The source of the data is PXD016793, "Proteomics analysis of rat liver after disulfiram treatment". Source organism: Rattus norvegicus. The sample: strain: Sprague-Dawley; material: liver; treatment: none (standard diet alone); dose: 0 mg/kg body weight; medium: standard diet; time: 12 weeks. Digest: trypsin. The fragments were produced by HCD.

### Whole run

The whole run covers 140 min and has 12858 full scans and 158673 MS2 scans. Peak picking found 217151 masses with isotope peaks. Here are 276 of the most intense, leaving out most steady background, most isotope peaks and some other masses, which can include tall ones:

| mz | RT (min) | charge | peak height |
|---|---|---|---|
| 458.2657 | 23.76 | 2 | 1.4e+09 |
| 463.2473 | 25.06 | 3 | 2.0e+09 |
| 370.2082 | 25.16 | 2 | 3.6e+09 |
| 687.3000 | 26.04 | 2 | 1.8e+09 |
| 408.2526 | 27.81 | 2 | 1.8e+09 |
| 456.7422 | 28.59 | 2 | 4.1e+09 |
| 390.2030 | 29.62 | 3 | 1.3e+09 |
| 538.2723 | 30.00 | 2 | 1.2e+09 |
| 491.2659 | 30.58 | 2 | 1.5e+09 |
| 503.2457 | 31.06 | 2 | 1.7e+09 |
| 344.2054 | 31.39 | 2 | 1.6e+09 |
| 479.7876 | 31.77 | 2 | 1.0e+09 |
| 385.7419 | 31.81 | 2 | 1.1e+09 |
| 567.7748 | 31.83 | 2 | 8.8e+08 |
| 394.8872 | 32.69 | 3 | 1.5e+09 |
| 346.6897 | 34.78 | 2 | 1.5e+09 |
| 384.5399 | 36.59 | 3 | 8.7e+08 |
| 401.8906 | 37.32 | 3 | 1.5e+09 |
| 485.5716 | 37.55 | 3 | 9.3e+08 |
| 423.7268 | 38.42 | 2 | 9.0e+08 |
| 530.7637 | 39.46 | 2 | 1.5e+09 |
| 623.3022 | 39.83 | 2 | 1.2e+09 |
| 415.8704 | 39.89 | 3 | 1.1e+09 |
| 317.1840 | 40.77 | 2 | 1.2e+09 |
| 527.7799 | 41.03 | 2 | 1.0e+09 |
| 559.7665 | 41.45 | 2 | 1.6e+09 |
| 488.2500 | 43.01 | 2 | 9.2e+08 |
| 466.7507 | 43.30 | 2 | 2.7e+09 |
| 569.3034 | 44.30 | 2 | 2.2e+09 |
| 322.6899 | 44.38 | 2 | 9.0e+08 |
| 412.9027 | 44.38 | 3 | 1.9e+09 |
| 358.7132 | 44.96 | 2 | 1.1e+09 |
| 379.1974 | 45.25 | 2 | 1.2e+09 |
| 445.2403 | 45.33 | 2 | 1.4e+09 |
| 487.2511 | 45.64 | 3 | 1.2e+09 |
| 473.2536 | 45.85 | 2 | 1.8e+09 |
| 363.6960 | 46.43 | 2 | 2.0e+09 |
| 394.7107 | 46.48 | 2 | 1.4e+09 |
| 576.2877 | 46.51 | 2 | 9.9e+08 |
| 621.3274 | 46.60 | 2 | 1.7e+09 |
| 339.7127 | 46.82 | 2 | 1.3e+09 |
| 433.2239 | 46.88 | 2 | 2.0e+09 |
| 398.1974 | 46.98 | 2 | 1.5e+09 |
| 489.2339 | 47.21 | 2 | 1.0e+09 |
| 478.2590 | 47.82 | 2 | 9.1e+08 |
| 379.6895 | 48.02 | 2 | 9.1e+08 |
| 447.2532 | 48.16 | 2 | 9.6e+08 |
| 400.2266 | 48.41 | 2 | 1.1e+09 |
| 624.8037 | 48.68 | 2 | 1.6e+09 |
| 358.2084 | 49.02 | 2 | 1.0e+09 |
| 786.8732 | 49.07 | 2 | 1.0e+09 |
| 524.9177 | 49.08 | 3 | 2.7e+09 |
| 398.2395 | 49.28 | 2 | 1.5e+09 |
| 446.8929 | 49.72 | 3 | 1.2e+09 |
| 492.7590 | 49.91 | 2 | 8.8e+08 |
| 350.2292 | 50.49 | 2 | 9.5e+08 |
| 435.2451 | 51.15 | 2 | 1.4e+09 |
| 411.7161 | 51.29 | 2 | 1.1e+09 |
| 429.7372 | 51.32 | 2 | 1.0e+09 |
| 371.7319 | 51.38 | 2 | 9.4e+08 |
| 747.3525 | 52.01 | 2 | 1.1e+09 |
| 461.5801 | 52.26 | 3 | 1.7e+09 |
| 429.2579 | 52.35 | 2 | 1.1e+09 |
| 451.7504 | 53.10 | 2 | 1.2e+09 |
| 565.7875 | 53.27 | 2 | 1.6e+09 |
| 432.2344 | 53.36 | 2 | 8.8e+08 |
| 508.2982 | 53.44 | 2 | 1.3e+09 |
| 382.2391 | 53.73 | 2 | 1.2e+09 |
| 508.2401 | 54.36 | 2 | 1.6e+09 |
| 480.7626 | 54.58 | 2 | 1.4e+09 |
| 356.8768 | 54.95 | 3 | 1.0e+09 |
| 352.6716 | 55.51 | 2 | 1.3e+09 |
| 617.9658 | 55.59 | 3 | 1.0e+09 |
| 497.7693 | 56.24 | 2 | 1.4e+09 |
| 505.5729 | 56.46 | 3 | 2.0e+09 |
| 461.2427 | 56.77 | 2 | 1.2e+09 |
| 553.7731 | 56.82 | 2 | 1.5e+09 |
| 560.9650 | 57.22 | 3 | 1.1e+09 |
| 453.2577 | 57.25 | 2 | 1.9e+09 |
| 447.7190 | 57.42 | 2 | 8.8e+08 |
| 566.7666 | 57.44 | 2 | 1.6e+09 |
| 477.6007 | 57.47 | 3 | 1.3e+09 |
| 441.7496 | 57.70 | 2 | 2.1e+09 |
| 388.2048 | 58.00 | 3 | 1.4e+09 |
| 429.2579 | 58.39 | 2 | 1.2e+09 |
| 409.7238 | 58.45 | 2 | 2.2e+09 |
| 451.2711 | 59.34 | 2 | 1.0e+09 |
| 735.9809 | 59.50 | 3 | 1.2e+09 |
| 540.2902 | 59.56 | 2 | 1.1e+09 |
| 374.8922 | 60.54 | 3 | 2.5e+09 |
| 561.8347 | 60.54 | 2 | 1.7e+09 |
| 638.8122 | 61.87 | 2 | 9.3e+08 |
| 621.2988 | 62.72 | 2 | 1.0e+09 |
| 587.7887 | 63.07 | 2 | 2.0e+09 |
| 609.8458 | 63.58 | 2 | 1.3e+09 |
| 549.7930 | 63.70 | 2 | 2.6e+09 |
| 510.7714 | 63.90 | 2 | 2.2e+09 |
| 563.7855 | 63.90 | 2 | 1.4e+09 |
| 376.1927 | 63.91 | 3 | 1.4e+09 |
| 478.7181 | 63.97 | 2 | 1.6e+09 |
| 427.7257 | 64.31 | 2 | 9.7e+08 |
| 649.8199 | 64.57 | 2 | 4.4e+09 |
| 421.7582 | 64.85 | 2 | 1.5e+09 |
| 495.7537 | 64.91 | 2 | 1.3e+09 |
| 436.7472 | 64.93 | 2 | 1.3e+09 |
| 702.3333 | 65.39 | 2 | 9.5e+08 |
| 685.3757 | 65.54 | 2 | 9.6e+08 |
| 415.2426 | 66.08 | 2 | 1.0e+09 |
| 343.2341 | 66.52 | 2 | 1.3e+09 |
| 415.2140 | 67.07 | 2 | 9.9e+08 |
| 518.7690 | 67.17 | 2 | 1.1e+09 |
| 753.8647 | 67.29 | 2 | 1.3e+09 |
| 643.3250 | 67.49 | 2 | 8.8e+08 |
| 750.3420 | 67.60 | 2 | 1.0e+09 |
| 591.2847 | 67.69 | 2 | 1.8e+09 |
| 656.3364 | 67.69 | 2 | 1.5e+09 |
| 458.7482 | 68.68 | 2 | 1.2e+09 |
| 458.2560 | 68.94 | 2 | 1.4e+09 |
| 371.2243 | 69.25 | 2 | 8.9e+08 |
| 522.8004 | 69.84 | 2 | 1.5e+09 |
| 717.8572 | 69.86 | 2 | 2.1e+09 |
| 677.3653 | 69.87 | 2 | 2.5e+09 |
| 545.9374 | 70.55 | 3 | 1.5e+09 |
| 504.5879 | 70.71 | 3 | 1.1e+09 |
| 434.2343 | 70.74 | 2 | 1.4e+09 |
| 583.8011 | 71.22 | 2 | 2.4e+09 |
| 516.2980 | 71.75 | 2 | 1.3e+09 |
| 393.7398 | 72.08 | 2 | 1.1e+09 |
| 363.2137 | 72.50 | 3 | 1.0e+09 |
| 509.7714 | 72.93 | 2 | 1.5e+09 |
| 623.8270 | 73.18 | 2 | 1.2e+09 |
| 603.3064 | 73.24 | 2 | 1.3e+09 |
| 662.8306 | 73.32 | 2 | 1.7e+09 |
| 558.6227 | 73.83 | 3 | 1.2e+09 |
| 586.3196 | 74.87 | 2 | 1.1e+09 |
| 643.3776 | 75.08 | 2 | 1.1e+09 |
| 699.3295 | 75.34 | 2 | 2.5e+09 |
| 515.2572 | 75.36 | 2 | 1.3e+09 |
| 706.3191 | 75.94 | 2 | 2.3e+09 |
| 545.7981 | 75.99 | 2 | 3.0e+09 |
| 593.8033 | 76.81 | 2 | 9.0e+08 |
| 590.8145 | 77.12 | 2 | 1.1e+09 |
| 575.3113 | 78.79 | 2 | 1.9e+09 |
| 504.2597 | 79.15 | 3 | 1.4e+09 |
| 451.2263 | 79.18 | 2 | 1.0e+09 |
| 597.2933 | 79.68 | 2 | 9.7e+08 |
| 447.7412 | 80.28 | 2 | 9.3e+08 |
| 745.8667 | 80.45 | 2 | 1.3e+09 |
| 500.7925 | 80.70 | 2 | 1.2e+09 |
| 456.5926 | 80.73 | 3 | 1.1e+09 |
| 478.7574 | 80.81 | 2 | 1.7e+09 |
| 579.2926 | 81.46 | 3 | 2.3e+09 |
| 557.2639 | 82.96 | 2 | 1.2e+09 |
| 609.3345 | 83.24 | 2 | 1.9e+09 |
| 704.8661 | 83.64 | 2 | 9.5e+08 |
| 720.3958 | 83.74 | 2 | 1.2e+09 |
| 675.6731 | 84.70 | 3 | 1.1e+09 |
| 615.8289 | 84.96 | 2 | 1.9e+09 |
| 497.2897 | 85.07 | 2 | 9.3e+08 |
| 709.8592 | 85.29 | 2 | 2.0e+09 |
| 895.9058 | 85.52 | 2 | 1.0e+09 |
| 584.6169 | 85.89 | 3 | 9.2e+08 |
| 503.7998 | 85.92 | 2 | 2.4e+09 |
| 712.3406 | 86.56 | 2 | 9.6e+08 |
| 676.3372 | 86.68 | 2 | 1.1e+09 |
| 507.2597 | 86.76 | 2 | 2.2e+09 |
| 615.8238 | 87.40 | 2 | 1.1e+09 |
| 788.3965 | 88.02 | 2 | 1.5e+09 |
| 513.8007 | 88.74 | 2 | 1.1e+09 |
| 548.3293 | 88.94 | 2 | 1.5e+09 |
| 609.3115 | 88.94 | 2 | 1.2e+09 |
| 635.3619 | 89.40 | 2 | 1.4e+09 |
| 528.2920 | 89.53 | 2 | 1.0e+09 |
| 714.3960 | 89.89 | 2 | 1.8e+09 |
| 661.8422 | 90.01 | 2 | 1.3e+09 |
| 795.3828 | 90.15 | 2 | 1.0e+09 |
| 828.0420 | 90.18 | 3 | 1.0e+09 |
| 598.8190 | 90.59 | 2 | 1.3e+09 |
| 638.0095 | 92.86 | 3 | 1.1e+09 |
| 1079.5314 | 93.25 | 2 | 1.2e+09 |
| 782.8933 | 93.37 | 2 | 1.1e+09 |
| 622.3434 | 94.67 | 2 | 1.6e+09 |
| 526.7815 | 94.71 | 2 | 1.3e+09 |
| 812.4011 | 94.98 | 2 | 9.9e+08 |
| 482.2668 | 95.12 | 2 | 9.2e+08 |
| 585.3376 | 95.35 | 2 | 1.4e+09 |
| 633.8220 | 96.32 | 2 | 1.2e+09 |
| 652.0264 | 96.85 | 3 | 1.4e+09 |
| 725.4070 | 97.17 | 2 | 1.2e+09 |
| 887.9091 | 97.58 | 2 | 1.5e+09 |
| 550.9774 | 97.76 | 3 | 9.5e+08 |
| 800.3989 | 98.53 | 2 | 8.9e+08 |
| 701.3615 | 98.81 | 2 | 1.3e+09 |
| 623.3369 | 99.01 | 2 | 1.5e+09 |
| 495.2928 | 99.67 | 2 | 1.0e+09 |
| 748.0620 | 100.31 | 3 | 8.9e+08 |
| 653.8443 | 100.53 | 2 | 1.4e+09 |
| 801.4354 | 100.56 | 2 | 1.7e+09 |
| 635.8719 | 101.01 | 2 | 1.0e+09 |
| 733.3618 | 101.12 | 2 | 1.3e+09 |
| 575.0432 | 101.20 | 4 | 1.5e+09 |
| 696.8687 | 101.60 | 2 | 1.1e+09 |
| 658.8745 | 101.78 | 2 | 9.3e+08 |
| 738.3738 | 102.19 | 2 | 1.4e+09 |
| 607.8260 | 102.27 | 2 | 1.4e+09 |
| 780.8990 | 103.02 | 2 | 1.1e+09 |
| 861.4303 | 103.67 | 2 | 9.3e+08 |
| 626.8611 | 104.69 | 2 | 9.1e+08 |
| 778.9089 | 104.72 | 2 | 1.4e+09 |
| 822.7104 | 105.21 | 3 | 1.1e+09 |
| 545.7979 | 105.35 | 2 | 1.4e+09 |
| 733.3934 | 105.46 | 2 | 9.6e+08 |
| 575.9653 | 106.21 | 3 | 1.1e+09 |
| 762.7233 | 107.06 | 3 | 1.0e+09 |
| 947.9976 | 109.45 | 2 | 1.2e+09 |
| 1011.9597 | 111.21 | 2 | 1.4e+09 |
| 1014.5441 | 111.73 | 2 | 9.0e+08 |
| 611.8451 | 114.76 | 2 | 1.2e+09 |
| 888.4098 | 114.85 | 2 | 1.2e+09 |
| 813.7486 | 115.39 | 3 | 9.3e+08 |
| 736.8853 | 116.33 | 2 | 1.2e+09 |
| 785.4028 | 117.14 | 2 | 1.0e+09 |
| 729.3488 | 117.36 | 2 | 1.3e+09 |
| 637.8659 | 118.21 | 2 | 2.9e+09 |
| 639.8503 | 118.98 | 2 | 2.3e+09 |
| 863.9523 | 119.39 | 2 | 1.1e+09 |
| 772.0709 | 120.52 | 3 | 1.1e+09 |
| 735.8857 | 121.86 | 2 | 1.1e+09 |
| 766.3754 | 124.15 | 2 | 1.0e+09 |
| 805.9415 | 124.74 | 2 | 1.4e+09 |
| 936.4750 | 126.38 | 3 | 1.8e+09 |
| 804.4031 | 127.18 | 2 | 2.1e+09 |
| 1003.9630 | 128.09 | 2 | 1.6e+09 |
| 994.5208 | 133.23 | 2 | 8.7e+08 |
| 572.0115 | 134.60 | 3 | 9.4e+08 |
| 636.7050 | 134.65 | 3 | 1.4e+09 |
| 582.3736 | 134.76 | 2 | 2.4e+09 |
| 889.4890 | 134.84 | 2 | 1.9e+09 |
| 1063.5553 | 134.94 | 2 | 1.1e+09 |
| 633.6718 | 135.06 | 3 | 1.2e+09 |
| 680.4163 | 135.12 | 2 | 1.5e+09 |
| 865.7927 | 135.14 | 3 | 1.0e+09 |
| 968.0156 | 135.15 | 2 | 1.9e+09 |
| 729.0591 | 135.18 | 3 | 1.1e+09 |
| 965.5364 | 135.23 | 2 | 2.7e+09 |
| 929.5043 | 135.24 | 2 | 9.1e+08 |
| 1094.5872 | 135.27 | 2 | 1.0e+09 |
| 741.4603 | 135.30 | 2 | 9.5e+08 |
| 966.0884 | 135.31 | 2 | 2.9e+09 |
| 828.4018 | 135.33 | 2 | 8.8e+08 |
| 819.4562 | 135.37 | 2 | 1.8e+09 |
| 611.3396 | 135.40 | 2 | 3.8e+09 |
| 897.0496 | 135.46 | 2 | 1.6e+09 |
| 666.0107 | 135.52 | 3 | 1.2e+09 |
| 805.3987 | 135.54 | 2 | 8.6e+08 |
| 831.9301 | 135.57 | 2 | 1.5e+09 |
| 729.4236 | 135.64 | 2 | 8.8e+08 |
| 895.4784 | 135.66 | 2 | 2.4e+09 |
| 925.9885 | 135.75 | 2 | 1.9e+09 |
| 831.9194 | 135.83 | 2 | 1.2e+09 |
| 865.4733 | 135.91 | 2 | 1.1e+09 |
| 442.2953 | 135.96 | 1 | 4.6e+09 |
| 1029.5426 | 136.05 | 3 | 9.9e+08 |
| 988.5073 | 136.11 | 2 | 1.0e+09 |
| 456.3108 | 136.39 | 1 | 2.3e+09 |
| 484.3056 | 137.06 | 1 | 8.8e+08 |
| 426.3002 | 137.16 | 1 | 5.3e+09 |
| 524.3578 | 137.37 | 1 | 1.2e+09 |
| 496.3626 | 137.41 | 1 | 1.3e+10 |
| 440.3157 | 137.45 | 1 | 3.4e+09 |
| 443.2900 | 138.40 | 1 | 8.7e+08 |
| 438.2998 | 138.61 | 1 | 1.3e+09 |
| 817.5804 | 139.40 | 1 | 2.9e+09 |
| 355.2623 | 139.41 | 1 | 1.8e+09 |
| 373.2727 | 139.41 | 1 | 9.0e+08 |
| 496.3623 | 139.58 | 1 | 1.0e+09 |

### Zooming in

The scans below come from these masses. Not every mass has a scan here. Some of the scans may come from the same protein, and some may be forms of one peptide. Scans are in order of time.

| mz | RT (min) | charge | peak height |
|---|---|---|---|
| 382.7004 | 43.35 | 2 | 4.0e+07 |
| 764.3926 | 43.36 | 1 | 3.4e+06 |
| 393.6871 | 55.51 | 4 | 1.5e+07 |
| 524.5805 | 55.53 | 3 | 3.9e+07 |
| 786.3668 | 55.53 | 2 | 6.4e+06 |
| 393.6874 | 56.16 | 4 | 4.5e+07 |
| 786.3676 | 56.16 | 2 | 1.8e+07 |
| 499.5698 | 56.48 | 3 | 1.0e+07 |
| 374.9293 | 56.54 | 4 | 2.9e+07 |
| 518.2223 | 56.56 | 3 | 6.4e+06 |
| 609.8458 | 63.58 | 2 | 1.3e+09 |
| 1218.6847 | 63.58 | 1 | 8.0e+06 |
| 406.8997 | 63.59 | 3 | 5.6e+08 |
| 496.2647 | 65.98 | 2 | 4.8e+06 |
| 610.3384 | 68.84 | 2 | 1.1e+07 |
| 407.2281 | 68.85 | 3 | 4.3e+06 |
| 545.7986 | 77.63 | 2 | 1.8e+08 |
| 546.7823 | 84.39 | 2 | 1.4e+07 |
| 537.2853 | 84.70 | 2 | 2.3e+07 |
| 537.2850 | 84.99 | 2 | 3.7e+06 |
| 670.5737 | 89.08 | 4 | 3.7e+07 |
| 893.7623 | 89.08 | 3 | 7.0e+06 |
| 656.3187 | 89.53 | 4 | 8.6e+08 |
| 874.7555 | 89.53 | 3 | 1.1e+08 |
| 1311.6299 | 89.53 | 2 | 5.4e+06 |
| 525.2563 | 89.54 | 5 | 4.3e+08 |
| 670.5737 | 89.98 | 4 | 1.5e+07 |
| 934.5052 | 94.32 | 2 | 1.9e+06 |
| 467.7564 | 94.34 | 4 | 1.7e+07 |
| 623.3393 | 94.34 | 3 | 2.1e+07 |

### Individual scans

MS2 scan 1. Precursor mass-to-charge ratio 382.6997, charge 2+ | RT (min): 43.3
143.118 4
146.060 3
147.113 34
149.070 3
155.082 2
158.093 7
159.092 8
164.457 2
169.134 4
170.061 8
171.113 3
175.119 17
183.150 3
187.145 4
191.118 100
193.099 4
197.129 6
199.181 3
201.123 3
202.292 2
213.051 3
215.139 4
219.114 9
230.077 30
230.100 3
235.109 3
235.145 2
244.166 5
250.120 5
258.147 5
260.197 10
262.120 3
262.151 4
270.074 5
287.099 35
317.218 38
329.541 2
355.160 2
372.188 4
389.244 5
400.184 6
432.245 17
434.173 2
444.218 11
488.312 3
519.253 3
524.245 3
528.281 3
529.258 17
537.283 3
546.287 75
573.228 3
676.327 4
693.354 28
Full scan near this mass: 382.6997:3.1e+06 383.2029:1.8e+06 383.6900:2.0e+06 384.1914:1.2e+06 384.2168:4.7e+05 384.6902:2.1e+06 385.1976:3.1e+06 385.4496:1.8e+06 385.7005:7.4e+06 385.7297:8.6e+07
Assignments:
147.113	y1 +K
260.197	y2 +L
317.218	y3 +G
432.245	y4 +D
546.287	y5 +N
693.354	y6 +F
219.114	b2 +AF
528.281	y5-H2O
529.258	y5-NH3
676.327	y6-NH3
191.118	a2
143.118	internal GL-CO
171.113	internal GL
230.077	internal ND
262.120	internal FN
287.099	internal NDG
400.184	internal NDGL
Call: AFNDGLK
Match probability: 99%
Source protein: Hemoglobin subunit beta-1 (Hbb, P02091) (or a close relative)

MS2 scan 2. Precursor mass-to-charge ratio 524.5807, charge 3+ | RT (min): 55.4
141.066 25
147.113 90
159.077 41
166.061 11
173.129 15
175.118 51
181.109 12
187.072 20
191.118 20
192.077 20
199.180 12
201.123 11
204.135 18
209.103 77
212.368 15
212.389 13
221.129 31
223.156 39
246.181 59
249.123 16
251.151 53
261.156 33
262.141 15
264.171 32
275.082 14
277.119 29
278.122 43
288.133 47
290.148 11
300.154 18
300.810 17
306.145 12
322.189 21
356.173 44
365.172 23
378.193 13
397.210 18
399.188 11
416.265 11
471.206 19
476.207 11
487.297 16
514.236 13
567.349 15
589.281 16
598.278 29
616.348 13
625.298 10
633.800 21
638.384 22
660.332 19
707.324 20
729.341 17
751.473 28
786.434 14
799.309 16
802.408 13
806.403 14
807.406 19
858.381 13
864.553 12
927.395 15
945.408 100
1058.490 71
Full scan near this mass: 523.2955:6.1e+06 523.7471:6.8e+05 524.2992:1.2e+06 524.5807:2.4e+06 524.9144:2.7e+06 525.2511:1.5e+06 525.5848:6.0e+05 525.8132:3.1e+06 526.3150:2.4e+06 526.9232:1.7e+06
Assignments:
147.113	y1 +K
262.141	y2 +D
729.341	y5 +LH(cam)C(cam)
365.172	y5(2+)
858.381	y6 +E
945.408	y7 +S
1058.490	y8 +L
598.278	y9(2+) +H
633.800	y10(2+) +A
707.324	y11(2+) +F
159.077	b2 +GT
306.145	b3 +F
514.236	b5 +AH
927.395	y7-H2O
589.281	y9-H2O(2+)
141.066	b2-H2O
288.133	b3-H2O
322.189	internal AHL
356.173	internal FAH
Call: GTFAHLSELH(cam)C(cam)DK
Match probability: 70%
Source protein: Hemoglobin subunit beta-1 (Hbb, P02091) (or a close relative), if the peptide is right

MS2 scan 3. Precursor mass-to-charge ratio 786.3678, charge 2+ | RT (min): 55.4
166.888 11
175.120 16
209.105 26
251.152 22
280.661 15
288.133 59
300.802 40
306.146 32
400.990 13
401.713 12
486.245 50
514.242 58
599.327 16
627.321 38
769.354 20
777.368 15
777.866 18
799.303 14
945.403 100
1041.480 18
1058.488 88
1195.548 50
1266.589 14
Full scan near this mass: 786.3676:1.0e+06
Assignments:
945.403	y7
1058.488	y8 +L
1195.548	y9 +H
1266.589	y10 +A
306.146	b3 +GTF
514.242	b5 +AH
627.321	b6 +L
1041.480	y8-NH3
288.133	b3-H2O
486.245	a5
599.327	a6
777.368	p-H2O(2+)
777.866	p-NH3(2+)
209.105	internal AH
251.152	internal HL
Call: GTFAHLSELH(cam)C(cam)DK
Match probability: 35%
Source protein: Hemoglobin subunit beta-1 (Hbb, P02091) (or a close relative), if the peptide is right

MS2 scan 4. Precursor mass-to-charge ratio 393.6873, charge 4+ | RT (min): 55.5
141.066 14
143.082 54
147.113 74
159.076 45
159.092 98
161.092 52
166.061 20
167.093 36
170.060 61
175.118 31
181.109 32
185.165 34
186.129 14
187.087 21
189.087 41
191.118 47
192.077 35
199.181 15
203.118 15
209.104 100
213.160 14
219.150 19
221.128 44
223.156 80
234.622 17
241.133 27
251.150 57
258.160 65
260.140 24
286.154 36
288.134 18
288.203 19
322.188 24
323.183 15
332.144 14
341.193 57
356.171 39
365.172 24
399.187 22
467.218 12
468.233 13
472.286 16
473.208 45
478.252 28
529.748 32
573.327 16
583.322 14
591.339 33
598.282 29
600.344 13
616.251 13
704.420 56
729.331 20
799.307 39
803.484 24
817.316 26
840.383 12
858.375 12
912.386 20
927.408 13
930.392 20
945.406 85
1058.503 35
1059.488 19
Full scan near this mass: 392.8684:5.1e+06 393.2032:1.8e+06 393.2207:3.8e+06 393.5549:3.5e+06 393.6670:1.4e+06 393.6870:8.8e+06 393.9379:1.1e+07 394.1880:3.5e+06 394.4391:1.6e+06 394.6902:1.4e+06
Assignments:
147.113	y1 +K
616.251	y4 +H(cam)C(cam)D
729.331	y5 +L
365.172	y5(2+)
858.375	y6 +E
945.406	y7 +S
473.208	y7(2+)
1058.503	y8 +L
529.748	y8(2+)
598.282	y9(2+) +H
399.187	y9(3+)
159.076	b2 +GT
356.171	y5-H2O(2+)
927.408	y7-H2O
141.066	b2-H2O
288.134	b3-H2O
322.188	internal AHL
Call: GTFAHLSELH(cam)C(cam)DK
Match probability: 70%
Source protein: Hemoglobin subunit beta-1 (Hbb, P02091) (or a close relative), if the peptide is right

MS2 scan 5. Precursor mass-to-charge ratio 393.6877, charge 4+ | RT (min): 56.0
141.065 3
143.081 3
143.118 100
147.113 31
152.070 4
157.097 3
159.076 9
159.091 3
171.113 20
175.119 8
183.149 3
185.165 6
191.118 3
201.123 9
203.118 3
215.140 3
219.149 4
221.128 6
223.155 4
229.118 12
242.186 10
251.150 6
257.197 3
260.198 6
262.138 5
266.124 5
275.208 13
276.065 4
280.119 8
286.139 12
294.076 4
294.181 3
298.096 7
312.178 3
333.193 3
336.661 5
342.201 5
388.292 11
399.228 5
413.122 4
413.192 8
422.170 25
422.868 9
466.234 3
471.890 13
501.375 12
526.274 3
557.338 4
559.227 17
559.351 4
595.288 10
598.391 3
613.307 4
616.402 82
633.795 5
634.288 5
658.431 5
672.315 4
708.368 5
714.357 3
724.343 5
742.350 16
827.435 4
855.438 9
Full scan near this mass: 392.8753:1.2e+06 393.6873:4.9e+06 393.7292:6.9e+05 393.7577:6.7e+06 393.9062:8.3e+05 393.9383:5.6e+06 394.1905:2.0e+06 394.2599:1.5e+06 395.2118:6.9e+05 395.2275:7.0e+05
Assignments:
147.113	y1 +K
262.138	y2 +D
422.170	y3 +C(cam)
559.227	y4 +H
280.119	y4(2+)
672.315	y5 +L
336.661	y5(2+)
633.795	y10(2+)
422.868	y10(3+)
471.890	y11(3+) +F
159.076	b2 +GT
286.139	b5(2+) +FAH(cam)
141.065	b2-H2O
413.122	internal HC(cam)D
413.192	internal FAH(cam)
526.274	internal FAH(cam)L
Call: GTFAH(cam)LSELHC(cam)DK
Match probability: 50%
Other possibilities: GTFAHLSE(cam)LHC(cam)DK [20%]
Localization is not certain.
Source protein: Hemoglobin subunit beta-1 (Hbb, P02091) (or a close relative), if the peptide is right

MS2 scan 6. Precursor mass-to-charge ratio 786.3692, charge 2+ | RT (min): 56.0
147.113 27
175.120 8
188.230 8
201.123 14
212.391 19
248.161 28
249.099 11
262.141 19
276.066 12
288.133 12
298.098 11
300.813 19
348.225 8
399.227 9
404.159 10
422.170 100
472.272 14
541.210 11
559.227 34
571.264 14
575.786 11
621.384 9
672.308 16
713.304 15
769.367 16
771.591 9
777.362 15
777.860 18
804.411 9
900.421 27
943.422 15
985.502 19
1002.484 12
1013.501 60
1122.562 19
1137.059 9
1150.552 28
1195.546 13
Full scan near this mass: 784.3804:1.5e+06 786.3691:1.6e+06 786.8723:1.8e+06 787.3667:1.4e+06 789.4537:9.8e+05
Assignments:
147.113	y1 +K
262.141	y2 +D
422.170	y3 +C(cam)
559.227	y4 +H
672.308	y5 +L
1195.546	y9
571.264	b5
900.421	b8 +LSE
1013.501	b9 +L
1150.552	b10 +H
575.786	b10(2+)
713.304	b12(2+) +C(cam)D
404.159	y3-H2O
541.210	y4-H2O
288.133	b3-H2O
985.502	a9
1122.562	a10
777.362	p-H2O(2+)
777.860	p-NH3(2+)
201.123	internal LS
276.066	internal C(cam)D
298.098	internal HC(cam)
Call: GTFAH(cam)LSELHC(cam)DK
Match probability: 75%
Source protein: Hemoglobin subunit beta-1 (Hbb, P02091) (or a close relative), if the peptide is right

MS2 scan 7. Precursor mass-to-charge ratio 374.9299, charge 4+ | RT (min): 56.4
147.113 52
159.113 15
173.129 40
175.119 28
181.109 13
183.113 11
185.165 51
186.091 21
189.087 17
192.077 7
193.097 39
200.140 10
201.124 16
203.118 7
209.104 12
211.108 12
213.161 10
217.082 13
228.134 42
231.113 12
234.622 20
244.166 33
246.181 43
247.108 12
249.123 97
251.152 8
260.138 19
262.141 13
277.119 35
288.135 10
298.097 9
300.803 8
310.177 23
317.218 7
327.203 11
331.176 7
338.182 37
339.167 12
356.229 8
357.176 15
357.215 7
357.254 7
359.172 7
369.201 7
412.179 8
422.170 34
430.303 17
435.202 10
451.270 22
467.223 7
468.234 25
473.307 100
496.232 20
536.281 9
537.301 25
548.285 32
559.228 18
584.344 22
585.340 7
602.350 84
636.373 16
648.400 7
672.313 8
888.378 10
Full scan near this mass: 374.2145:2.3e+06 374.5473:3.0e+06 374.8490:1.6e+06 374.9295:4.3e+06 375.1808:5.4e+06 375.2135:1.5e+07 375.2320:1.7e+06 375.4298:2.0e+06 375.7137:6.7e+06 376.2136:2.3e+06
Assignments:
147.113	y1 +K
262.141	y2 +D
422.170	y3 +C(cam)
559.228	y4 +H
672.313	y5 +L
888.378	y7 +SE
288.135	b3 +GT(-h2o)F
359.172	b4 +A
496.232	b5 +H
260.138	a3
331.176	a4
468.234	a5
Call: GT(-h2o)FAHLSELHC(cam)DK
Match probability: 35%
Source protein: Hemoglobin subunit beta-1 (Hbb, P02091) (or a close relative), if the peptide is right

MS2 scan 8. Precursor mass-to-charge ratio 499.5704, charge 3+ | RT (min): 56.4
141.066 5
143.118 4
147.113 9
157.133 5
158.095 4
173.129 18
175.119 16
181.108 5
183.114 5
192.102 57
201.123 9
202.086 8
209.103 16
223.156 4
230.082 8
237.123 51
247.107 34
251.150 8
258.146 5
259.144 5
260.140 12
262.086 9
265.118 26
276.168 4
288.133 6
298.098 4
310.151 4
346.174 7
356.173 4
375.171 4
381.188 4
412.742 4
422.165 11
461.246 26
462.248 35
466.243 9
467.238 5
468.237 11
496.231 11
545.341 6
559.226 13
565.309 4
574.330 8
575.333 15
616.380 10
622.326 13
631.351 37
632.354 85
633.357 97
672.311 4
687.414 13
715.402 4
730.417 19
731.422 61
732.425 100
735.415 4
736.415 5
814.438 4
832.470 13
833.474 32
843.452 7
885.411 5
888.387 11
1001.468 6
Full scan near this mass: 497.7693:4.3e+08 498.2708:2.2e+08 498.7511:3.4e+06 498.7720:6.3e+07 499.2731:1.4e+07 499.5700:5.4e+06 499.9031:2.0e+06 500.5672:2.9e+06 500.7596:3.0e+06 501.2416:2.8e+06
Assignments:
147.113	y1 +K
422.165	y3 +C(cam)D
559.226	y4 +H
672.311	y5 +L
888.387	y7 +SE
1001.468	y8 +L
141.066	b2 +GT(-h2o)
288.133	b3 +F
496.231	b5 +AH
260.140	a3
468.237	a5
Call: GT(-h2o)FAHLSELHC(cam)DK
Match probability: 35%
Source protein: Hemoglobin subunit beta-1 (Hbb, P02091) (or a close relative), if the peptide is right

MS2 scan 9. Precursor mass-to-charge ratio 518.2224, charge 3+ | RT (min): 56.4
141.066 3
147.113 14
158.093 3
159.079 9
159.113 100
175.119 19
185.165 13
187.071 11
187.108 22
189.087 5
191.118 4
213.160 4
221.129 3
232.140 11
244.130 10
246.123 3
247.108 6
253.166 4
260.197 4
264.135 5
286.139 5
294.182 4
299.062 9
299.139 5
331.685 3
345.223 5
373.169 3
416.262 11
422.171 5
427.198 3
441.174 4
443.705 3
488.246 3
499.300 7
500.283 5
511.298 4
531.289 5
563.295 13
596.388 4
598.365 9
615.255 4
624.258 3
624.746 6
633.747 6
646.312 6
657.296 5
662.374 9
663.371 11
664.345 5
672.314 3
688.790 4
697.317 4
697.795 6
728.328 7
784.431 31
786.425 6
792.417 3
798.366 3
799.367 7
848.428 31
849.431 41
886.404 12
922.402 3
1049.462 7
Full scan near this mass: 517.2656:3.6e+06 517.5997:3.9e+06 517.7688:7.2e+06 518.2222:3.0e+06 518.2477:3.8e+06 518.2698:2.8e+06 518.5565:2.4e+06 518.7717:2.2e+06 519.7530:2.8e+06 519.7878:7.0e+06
Assignments:
147.113	y1 +K
422.171	y3 +C(cam)D
672.314	y5 +LH
624.258	y10(2+)
697.795	y11(2+) +F
159.079	b2 +GT
441.174	b8(2+)
244.130	y2-H2O
615.255	y10-H2O(2+)
688.790	y11-H2O(2+)
141.066	b2-H2O
Call: GTFAHLSELHC(cam)DK with a calcium ion in place of two protons (+37.947 Da); the site is not settled
Match probability: 40%
Source protein: Hemoglobin subunit beta-1 (Hbb, P02091) (or a close relative), if the peptide is right

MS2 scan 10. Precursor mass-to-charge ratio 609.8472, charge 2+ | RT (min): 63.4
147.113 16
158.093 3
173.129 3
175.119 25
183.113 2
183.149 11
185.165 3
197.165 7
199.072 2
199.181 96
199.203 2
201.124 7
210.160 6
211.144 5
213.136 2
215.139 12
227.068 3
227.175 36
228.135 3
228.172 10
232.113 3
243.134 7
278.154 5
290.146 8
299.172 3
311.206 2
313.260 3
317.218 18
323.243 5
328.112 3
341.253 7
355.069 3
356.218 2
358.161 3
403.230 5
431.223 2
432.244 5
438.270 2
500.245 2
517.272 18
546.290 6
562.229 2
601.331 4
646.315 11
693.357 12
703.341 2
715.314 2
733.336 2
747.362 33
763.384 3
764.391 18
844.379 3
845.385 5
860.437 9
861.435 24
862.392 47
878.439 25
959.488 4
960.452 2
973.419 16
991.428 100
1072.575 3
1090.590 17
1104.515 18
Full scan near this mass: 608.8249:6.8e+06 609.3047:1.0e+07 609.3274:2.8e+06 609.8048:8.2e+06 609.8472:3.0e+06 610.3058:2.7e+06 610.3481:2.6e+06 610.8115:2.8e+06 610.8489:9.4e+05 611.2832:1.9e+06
Against scan 1, the neutral mass is about 454.30 Da heavier. Recurring here: scan 1's y1, y3, y4, y5 and y6.
Assignments:
147.113	y1 +K
317.218	y3 +GL
432.244	y4 +D
546.290	y5 +N
693.357	y6 +F
764.391	y7 +A
878.439	y8 +N
1090.590	y10 +VI
228.172	b2 +KV
341.253	b3 +I
959.488	b9
1072.575	b10 +L
747.362	y7-NH3
860.437	y8-H2O
210.160	b2-H2O
211.144	b2-NH3
323.243	b3-H2O
438.270	b4-NH3
313.260	a3
601.331	p-NH3(2+)
299.172	internal INA
Call: KVINAFNDGLK
Match probability: 99%
Source protein: Hemoglobin subunit beta-1 (Hbb, P02091) (or a close relative)

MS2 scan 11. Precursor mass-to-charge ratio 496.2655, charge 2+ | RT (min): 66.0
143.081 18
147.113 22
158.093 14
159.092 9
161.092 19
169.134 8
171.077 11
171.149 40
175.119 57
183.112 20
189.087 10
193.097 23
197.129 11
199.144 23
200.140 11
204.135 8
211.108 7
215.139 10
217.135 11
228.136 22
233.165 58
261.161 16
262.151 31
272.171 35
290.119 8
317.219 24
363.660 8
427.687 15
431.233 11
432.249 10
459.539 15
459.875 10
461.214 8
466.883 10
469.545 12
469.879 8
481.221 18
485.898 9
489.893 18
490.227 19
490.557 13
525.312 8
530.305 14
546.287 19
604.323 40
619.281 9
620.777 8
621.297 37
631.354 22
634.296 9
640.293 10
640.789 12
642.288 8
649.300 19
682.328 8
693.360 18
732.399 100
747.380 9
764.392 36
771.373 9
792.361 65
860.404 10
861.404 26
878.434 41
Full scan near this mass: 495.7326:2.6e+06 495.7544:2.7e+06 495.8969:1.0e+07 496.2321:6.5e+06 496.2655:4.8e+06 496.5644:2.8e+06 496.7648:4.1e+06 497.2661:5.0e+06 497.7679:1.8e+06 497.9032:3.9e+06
Relative to scan 1, the neutral mass is about 227.13 Da heavier. Recurring here: that scan's y1, y3, y4, y5 and y6.
Assignments:
147.113	y1 +K
317.219	y3 +GL
432.249	y4 +D
546.287	y5 +N
693.360	y6 +F
764.392	y7 +A
878.434	y8 +N
228.136	b2 +IN
747.380	y7-NH3
861.404	y8-NH3
211.108	b2-NH3
200.140	a2
Call: INAFNDGLK
Match probability: 99%
Source protein: Hemoglobin subunit beta-1 (Hbb, P02091) (or a close relative)

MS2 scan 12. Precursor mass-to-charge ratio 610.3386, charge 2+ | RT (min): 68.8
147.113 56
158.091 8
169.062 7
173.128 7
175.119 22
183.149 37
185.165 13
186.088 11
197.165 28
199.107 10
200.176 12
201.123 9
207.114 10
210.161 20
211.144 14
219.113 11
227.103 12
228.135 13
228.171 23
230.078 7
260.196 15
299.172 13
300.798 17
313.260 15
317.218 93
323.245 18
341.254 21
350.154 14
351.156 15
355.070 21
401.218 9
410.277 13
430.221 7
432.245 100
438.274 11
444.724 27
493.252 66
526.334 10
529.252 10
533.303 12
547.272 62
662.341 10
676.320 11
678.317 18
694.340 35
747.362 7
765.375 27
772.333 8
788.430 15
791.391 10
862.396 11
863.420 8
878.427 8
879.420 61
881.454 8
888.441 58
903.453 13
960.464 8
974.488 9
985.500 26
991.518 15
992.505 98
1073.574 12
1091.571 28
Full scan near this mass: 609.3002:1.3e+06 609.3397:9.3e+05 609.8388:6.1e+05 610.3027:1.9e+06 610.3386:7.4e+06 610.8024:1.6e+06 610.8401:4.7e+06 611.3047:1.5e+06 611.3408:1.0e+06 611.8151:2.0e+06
Assignments:
147.113	y1 +K
260.196	y2 +L
317.218	y3 +G
432.245	y4 +D
547.272	y5 +D
694.340	y6 +F
765.375	y7 +A
879.420	y8 +N
992.505	y9 +I
1091.571	y10 +V
228.171	b2 +KV
341.254	b3 +I
526.334	b5 +NA
788.430	b7 +FD
903.453	b8 +D
747.362	y7-H2O
862.396	y8-NH3
974.488	y9-H2O
210.161	b2-H2O
211.144	b2-NH3
323.245	b3-H2O
438.274	b4-NH3
200.176	a2
313.260	a3
158.091	internal NA-CO
186.088	internal NA
219.113	internal AF
228.135	internal IN
299.172	internal INA
Call: KVINAFDDGLK
Match probability: 99%
Source protein: Hemoglobin subunit beta-1 (Hbb, P02091) (or a close relative)

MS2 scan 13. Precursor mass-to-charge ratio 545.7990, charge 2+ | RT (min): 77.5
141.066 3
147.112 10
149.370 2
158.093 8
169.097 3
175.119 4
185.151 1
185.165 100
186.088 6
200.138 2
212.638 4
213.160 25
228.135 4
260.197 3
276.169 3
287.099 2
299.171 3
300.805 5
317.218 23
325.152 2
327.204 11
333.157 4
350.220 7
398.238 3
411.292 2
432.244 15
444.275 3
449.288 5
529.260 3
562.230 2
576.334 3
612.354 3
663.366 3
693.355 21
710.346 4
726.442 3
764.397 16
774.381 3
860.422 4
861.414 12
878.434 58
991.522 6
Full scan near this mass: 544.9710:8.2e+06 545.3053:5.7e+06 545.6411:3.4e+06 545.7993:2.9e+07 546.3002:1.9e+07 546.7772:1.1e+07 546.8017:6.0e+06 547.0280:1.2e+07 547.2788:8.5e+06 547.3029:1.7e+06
Relative to scan 11, the neutral mass is about 99.07 Da heavier. The peaks in common include scan 11's y1, y3, y4, y6, y7 and y8. Moved by the same mass: that scan's b2 to 327.204 (b3 here).
Assignments:
147.112	y1 +K
260.197	y2 +L
317.218	y3 +G
432.244	y4 +D
693.355	y6 +FN
764.397	y7 +A
878.434	y8 +N
991.522	y9 +I
213.160	b2 +VI
327.204	b3 +N
398.238	b4 +A
774.381	b7 +FND
529.260	y5-NH3
860.422	y8-H2O
861.414	y8-NH3
185.165	a2
158.093	internal NA-CO
186.088	internal NA
200.138	internal IN-CO
228.135	internal IN
287.099	internal NDG
299.171	internal INA
333.157	internal NAF
Call: VINAFNDGLK
Match probability: 99%
Source protein: Hemoglobin subunit beta-1 (Hbb, P02091) (or a close relative)

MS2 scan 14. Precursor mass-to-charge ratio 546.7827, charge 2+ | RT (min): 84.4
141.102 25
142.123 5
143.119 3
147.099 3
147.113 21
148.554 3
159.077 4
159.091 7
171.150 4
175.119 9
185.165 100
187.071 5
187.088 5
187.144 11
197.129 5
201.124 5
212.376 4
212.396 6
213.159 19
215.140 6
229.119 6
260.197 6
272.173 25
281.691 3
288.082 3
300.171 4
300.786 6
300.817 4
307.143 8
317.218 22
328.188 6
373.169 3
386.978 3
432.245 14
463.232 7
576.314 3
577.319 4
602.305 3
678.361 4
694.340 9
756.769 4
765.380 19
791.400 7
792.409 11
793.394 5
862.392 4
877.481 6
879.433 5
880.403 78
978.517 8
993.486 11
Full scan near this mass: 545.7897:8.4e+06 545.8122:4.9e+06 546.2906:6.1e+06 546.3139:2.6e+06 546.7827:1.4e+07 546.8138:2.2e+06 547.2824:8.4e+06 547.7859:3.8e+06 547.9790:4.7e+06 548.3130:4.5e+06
Compared with scan 12, this peptide measures about 127.11 Da lighter. Shared peaks include scan 12's y1, y2, y3, y4, y6 and y7.
Assignments:
147.113	y1 +K
260.197	y2 +L
317.218	y3 +G
432.245	y4 +D
694.340	y6 +FD
765.380	y7 +A
880.403	y8 +N(deam)
993.486	y9 +I
213.159	b2 +VI
328.188	b3 +N(deam)
862.392	y8-H2O
185.165	a2
159.077	internal N(deam)A-CO
187.071	internal N(deam)A
201.124	internal IN(deam)-CO
229.119	internal IN(deam)
288.082	internal DDG
Call: VIN(deam)AFDDGLK
Match probability: 99%
Source protein: Hemoglobin subunit beta-1 (Hbb, P02091) (or a close relative)

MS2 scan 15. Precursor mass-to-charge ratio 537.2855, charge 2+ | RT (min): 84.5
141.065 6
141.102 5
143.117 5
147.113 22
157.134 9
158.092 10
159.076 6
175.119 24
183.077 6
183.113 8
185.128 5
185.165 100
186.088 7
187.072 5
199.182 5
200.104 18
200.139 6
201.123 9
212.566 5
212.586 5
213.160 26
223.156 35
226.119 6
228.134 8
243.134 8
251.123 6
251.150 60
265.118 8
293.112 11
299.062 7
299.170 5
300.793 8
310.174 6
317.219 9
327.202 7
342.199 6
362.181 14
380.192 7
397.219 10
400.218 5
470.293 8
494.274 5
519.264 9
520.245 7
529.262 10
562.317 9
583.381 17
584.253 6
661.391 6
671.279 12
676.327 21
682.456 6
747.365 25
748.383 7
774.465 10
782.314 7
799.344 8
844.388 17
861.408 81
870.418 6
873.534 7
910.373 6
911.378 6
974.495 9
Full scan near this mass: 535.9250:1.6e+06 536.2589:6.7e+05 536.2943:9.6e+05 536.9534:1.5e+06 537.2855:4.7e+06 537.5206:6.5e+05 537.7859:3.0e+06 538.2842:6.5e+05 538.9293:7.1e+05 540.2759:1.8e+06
Assignments:
147.113	y1 +K
317.219	y3 +GL
529.262	y5 +DD(-h2o)
676.327	y6 +F
747.365	y7 +A
861.408	y8 +N
974.495	y9 +I
213.160	b2 +VI
327.202	b3 +N
844.388	y8-NH3
310.174	b3-NH3
185.165	a2
158.092	internal NA-CO
186.088	internal NA
200.139	internal IN-CO
228.134	internal IN
299.170	internal INA
Call: VINAFDD(-h2o)GLK
Match probability: 45%
Other possibilities: VINAFD(-h2o)DGLK [45%]
Localization is not certain.
Source protein: Hemoglobin subunit beta-1 (Hbb, P02091) (or a close relative)

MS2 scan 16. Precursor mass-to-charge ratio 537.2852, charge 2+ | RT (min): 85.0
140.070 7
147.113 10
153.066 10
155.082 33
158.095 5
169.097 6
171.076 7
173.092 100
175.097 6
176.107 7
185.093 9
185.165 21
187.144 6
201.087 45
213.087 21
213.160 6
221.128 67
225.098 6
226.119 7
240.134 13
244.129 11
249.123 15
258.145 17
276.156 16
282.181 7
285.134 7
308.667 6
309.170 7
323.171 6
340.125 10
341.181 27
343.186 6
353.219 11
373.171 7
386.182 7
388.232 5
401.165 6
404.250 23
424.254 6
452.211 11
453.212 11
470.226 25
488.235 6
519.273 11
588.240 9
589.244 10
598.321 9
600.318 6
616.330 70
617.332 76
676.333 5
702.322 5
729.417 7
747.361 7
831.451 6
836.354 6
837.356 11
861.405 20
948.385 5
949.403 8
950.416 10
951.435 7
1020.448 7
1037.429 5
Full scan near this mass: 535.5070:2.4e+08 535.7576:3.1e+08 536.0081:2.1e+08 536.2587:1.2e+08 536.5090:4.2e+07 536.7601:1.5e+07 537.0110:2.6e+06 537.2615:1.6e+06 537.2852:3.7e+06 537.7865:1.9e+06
Assignments:
147.113	y1 +K
676.333	y6
747.361	y7 +A
861.405	y8 +N
213.160	b2 +VI
185.165	a2
Call: VINAFD(-h2o)DGLK
Match probability: 20%
Other possibilities: VINAFDD(-h2o)GLK [20%]
Localization is not certain.
Source protein: Hemoglobin subunit beta-1 (Hbb, P02091) (or a close relative), if the peptide is right

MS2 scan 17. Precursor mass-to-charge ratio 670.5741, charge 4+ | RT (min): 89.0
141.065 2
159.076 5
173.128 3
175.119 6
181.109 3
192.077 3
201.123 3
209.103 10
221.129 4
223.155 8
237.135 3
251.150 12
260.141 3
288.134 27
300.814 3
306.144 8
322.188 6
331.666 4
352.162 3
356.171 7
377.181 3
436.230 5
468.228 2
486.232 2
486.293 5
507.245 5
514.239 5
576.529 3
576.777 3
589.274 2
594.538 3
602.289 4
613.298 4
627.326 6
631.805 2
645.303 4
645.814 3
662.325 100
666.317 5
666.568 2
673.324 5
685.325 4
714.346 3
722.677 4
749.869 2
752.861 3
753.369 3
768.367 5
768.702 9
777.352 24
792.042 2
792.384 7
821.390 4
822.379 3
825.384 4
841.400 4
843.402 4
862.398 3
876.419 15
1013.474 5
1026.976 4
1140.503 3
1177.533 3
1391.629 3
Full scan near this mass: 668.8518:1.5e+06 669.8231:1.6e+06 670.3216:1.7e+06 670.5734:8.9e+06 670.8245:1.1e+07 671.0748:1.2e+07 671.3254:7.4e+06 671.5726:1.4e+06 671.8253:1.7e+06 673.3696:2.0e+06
Assignments:
175.119	y1 +R
322.188	y2 +F
436.230	y3 +N
662.325	y5 +PE
331.666	y5(2+)
777.352	y6 +D
876.419	y7 +V
1013.474	y8 +H
507.245	y8(2+)
862.398	y13(2+)
1026.976	y16(2+) +SEL
722.677	y17(3+) +L
768.367	y18(3+) +H
792.042	y19(3+) +A
159.076	b2 +GT
306.144	b3 +F
377.181	b4 +A
514.239	b5 +H
627.326	b6 +L
714.346	b7 +S
843.402	b8 +E
673.324	b17(3+)
645.303	y5-NH3
141.065	b2-H2O
288.134	b3-H2O
825.384	b8-H2O
666.317	p-NH3(4+)
173.128	internal LS-CO
181.109	internal AH-CO
201.123	internal LS
209.103	internal AH
223.155	internal HL-CO
237.135	internal HV
251.150	internal HL
352.162	internal HVD
356.171	internal FAH
666.568	p-NH3(4+) 13C
768.702	y18(3+) 13C
Call: GTFAHLSELH(cam)C(cam)DKLHVDPENFR
Match probability: 40%
Other possibilities: GTFAHLSELHC(cam)DK(cam)LHVDPENFR [30%]
Localization is not certain.
Source protein: Hemoglobin subunit beta-1 (Hbb, P02091) (or a close relative), if the peptide is right

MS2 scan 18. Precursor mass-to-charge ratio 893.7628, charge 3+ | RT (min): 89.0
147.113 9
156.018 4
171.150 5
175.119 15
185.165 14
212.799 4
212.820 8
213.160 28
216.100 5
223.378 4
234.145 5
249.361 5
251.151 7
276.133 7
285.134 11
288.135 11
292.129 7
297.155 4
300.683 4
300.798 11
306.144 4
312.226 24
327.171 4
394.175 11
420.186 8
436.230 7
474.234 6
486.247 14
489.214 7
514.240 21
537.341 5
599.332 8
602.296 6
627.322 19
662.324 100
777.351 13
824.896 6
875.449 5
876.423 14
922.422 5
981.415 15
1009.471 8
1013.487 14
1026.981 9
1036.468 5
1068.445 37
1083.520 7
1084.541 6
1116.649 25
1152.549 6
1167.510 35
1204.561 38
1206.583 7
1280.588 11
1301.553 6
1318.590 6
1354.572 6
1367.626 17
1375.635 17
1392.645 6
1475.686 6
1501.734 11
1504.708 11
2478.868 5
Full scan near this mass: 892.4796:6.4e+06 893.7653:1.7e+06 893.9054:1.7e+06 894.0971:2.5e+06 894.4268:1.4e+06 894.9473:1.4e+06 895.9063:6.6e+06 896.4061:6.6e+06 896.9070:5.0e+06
Assignments:
175.119	y1 +R
436.230	y3 +NF
662.324	y5 +PE
777.351	y6 +D
876.423	y7 +V
1013.487	y8 +H
1026.981	y16(2+)
1083.520	y17(2+) +L
306.144	b3 +GTF
514.240	b5 +AH
627.322	b6 +L
1009.471	b17(2+)
288.135	b3-H2O
824.896	b14-H2O(2+)
486.247	a5
599.332	a6
Call: GTFAHLSELH(cam)C(cam)DKLHVDPENFR
Match probability: 20%
Other possibilities: GTFAHLSELHC(cam)DK(cam)LHVDPENFR [15%]
Localization is not certain.
Source protein: Hemoglobin subunit beta-1 (Hbb, P02091) (or a close relative), if the peptide is right

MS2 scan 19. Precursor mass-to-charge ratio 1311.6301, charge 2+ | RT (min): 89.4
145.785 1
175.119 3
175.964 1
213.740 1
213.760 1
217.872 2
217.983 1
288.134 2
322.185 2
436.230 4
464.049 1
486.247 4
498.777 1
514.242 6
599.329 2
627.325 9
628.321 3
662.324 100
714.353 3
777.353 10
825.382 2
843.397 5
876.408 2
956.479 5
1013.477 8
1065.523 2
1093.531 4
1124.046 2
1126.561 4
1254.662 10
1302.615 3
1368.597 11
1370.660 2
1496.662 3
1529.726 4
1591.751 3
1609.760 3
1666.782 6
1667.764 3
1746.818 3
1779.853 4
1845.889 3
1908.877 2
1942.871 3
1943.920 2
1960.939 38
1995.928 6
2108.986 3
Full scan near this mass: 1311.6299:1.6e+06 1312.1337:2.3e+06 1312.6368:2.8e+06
Assignments:
175.119	y1 +R
322.185	y2 +F
436.230	y3 +N
662.324	y5 +PE
777.353	y6 +D
876.408	y7 +V
1013.477	y8 +H
1126.561	y9 +L
1254.662	y10 +K
1529.726	y12 +C(cam)D
1666.782	y13 +H
1779.853	y14 +L
1908.877	y15 +E
1995.928	y16 +S
2108.986	y17 +L
514.242	b5
627.325	b6 +L
714.353	b7 +S
843.397	b8 +E
956.479	b9 +L
1093.531	b10 +H
1368.597	b12 +C(cam)D
1609.760	b14 +KL
1746.818	b15 +H
1845.889	b16 +V
1960.939	b17 +D
288.134	b3-H2O
825.382	b8-H2O
1591.751	b14-H2O
1943.920	b17-NH3
486.247	a5
599.329	a6
1302.615	p-H2O(2+)
Call: GTFAHLSELHC(cam)DKLHVDPENFR
Match probability: 99%
Source protein: Hemoglobin subunit beta-1 (Hbb, P02091) (or a close relative)

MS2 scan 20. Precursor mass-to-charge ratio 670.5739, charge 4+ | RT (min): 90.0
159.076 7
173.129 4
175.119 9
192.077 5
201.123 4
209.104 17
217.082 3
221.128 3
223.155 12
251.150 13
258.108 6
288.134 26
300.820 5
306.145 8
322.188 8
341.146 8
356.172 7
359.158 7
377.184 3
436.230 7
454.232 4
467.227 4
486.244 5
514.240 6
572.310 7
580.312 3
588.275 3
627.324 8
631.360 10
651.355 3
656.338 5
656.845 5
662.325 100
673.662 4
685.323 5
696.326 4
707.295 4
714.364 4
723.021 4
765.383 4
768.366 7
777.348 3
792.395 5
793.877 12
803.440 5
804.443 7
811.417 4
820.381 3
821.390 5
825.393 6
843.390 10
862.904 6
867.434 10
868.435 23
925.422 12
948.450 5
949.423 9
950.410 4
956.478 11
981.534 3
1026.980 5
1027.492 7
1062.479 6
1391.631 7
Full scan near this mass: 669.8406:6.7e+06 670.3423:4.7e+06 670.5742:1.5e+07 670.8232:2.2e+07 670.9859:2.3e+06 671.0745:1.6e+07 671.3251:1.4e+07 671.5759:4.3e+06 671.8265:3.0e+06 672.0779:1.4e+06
Assignments:
175.119	y1 +R
322.188	y2 +F
436.230	y3 +N
662.325	y5 +PE
777.348	y6 +D
656.338	y10(2+)
793.877	y12(2+) +C(cam)D
1026.980	y16(2+)
768.366	y18(3+) +HL
159.076	b2 +GT
306.145	b3 +F
377.184	b4 +A
514.240	b5 +H
627.324	b6 +L
714.364	b7 +S
843.390	b8 +E
956.478	b9 +L
288.134	b3-H2O
825.393	b8-H2O
486.244	a5
173.129	internal LS-CO
201.123	internal LS
209.104	internal AH
217.082	internal SE
223.155	internal HL-CO
251.150	internal HL
341.146	internal PEN
356.172	internal FAH
467.227	internal HLSE
656.845	y10(2+) 13C
Call: GTFAHLSELHC(cam)DKLH(cam)VDPENFR
Match probability: 40%
Other possibilities: GTFAHLSELHC(cam)DK(cam)LHVDPENFR [30%]
Localization is not certain.
Source protein: Hemoglobin subunit beta-1 (Hbb, P02091) (or a close relative), if the peptide is right

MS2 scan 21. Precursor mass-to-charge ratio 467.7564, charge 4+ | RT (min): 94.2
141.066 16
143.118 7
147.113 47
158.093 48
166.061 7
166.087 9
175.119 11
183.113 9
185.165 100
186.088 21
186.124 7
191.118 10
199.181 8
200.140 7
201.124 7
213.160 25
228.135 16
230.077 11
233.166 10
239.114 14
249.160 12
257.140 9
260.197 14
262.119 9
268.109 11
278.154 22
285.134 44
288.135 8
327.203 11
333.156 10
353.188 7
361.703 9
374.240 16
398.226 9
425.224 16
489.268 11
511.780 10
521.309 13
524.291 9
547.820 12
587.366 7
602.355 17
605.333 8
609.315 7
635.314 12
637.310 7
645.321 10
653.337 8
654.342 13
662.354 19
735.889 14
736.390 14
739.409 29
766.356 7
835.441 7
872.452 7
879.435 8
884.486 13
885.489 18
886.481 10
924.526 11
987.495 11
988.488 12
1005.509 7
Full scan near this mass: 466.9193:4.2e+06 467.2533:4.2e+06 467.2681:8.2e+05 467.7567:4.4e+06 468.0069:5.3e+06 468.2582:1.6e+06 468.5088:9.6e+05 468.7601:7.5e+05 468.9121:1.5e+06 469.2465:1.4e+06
Compared with scan 13, this peptide measures about 777.41 Da heavier. The peaks in common include scan 13's b2, b3, y1 and y2.
Assignments:
147.113	y1 +K
260.197	y2 +L
374.240	y3 +N
489.268	y4 +D
602.355	y5 +L
739.409	y6 +H
924.526	y7 +K(cam)
547.820	y9(2+) +GL
605.333	y10(2+) +D
662.354	y11(2+) +N
735.889	y12(2+) +F
213.160	b2 +VI
327.203	b3 +N
185.165	a2
333.156	internal NAF
736.390	y12(2+) 13C
Call: VINAFNDGLK(cam)HLDNLK
Match probability: 85%
Source protein: Hemoglobin subunit beta-1 (Hbb, P02091) (or a close relative)

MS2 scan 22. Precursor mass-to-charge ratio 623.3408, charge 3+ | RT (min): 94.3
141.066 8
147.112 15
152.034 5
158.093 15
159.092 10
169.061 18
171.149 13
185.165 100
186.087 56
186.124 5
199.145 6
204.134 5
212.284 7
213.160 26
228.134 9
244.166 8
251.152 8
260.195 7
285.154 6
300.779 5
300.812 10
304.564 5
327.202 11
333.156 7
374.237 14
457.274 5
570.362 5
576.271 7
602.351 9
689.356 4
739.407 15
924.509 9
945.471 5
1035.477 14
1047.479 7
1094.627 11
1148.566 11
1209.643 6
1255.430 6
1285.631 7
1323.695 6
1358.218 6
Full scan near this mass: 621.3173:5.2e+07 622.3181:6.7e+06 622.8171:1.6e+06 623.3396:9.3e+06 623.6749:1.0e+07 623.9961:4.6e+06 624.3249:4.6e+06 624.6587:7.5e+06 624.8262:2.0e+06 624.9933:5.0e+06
Same neutral mass as scan 21, in a different charge state and at about the same time. The peaks in common include that scan's b2, b3, y1, y2, y3, y5, y6 and y7.
Assignments:
147.112	y1 +K
260.195	y2 +L
374.237	y3 +N
602.351	y5 +LD
739.407	y6 +H
924.509	y7 +K(cam)
1094.627	y9 +GL
1209.643	y10 +D
1323.695	y11 +N
213.160	b2 +VI
327.202	b3 +N
185.165	a2
158.093	internal NA-CO
186.087	internal NA
228.134	internal IN
251.152	internal HL
333.156	internal NAF
Call: VINAFNDGLK(cam)HLDNLK
Match probability: 75%
Source protein: Hemoglobin subunit beta-1 (Hbb, P02091) (or a close relative), if the peptide is right

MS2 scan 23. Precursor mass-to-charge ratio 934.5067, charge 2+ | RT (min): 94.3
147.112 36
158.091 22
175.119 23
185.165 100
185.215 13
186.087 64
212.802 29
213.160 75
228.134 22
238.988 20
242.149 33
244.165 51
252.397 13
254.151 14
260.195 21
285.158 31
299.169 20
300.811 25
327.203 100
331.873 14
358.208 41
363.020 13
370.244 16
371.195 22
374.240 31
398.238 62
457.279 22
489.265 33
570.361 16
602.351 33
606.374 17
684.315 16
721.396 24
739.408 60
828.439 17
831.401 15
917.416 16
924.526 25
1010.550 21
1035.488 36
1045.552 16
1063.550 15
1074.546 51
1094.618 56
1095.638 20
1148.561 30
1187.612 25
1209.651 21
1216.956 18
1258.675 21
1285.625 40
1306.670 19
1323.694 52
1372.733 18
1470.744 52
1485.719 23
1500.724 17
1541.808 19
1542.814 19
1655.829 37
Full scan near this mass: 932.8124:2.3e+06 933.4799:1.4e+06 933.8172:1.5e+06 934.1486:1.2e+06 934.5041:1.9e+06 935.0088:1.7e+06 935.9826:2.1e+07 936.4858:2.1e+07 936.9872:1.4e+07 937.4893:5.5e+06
Same neutral mass as scan 21, in a different charge state and at about the same time. Recurring here: that scan's b3, y1, y2, y3, y4, y5, y6 and y7.
Assignments:
147.112	y1 +K
260.195	y2 +L
374.240	y3 +N
489.265	y4 +D
602.351	y5 +L
739.408	y6 +H
924.526	y7 +K(cam)
1094.618	y9 +GL
1209.651	y10 +D
1323.694	y11 +N
1470.744	y12 +F
1541.808	y13 +A
1655.829	y14 +N
828.439	y14(2+)
213.160	b2 +VI
327.203	b3 +N
398.238	b4 +A
831.401	b8
721.396	y6-H2O
1306.670	y11-NH3
185.165	a2
370.244	a4
158.091	internal NA-CO
186.087	internal NA
228.134	internal IN
299.169	internal INA
1542.814	y13 13C
Call: VINAFNDGLK(cam)HLDNLK
Match probability: 90%
Source protein: Hemoglobin subunit beta-1 (Hbb, P02091) (or a close relative)

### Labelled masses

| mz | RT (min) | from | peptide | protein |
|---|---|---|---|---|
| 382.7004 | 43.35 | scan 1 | AFNDGLK | Hbb (or a close relative) |
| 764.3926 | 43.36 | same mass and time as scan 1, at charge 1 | AFNDGLK | Hbb (or a close relative) |
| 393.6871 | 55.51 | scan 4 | GTFAHLSELH(cam)C(cam)DK (uncertain) | Hbb (or a close relative), if the peptide is right |
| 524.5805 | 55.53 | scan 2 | GTFAHLSELH(cam)C(cam)DK (uncertain) | Hbb (or a close relative), if the peptide is right |
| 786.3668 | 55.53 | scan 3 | GTFAHLSELH(cam)C(cam)DK (only a guess) | Hbb (or a close relative), if the peptide is right |
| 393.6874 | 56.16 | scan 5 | GTFAH(cam)LSELHC(cam)DK (uncertain) | Hbb (or a close relative), if the peptide is right |
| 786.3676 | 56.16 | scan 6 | GTFAH(cam)LSELHC(cam)DK (uncertain) | Hbb (or a close relative), if the peptide is right |
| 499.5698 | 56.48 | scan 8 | GT(-h2o)FAHLSELHC(cam)DK (only a guess) | Hbb (or a close relative), if the peptide is right |
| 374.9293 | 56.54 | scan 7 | GT(-h2o)FAHLSELHC(cam)DK (only a guess) | Hbb (or a close relative), if the peptide is right |
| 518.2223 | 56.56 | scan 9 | GTFAHLSELHC(cam)DK with a calcium ion in place of two protons (+37.947 Da) (unlocalised) (only a guess) | Hbb (or a close relative), if the peptide is right |
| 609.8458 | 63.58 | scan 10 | KVINAFNDGLK | Hbb (or a close relative) |
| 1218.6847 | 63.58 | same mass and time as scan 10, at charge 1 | KVINAFNDGLK | Hbb (or a close relative) |
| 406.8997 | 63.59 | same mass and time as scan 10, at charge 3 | KVINAFNDGLK | Hbb (or a close relative) |
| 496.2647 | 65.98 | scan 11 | INAFNDGLK | Hbb (or a close relative) |
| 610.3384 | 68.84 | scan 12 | KVINAFDDGLK | Hbb (or a close relative) |
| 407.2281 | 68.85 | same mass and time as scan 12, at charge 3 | KVINAFDDGLK | Hbb (or a close relative) |
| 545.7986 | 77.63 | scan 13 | VINAFNDGLK | Hbb (or a close relative) |
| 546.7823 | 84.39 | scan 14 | VIN(deam)AFDDGLK | Hbb (or a close relative) |
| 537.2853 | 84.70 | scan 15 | VINAFDD(-h2o)GLK (site uncertain) | Hbb (or a close relative) |
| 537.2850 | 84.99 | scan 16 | VINAFD(-h2o)DGLK (only a guess) | Hbb (or a close relative), if the peptide is right |
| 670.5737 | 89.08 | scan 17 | GTFAHLSELH(cam)C(cam)DKLHVDPENFR (only a guess) | Hbb (or a close relative), if the peptide is right |
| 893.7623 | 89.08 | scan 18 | GTFAHLSELH(cam)C(cam)DKLHVDPENFR (only a guess) | Hbb (or a close relative), if the peptide is right |
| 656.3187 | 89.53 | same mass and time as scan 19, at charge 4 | GTFAHLSELHC(cam)DKLHVDPENFR | Hbb (or a close relative) |
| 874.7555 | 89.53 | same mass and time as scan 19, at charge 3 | GTFAHLSELHC(cam)DKLHVDPENFR | Hbb (or a close relative) |
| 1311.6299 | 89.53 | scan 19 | GTFAHLSELHC(cam)DKLHVDPENFR | Hbb (or a close relative) |
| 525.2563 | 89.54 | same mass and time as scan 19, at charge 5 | GTFAHLSELHC(cam)DKLHVDPENFR | Hbb (or a close relative) |
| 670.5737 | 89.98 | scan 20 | GTFAHLSELHC(cam)DKLH(cam)VDPENFR (only a guess) | Hbb (or a close relative), if the peptide is right |
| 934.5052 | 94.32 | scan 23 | VINAFNDGLK(cam)HLDNLK | Hbb (or a close relative) |
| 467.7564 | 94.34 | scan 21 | VINAFNDGLK(cam)HLDNLK | Hbb (or a close relative) |
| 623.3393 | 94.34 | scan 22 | VINAFNDGLK(cam)HLDNLK (uncertain) | Hbb (or a close relative), if the peptide is right |

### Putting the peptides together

- Scans 1, 10, 11, 12, 13, 14, 15, 19, 21 and 23: 8 peptides of Hemoglobin subunit beta-1 (Hbb, P02091). These scans cover residues 67-105 of its 147 residues. Each could also come from a close relative. Scans 2, 3, 4, 5, 6, 7, 8, 9, 16, 17, 18, 20 and 22 may belong here too.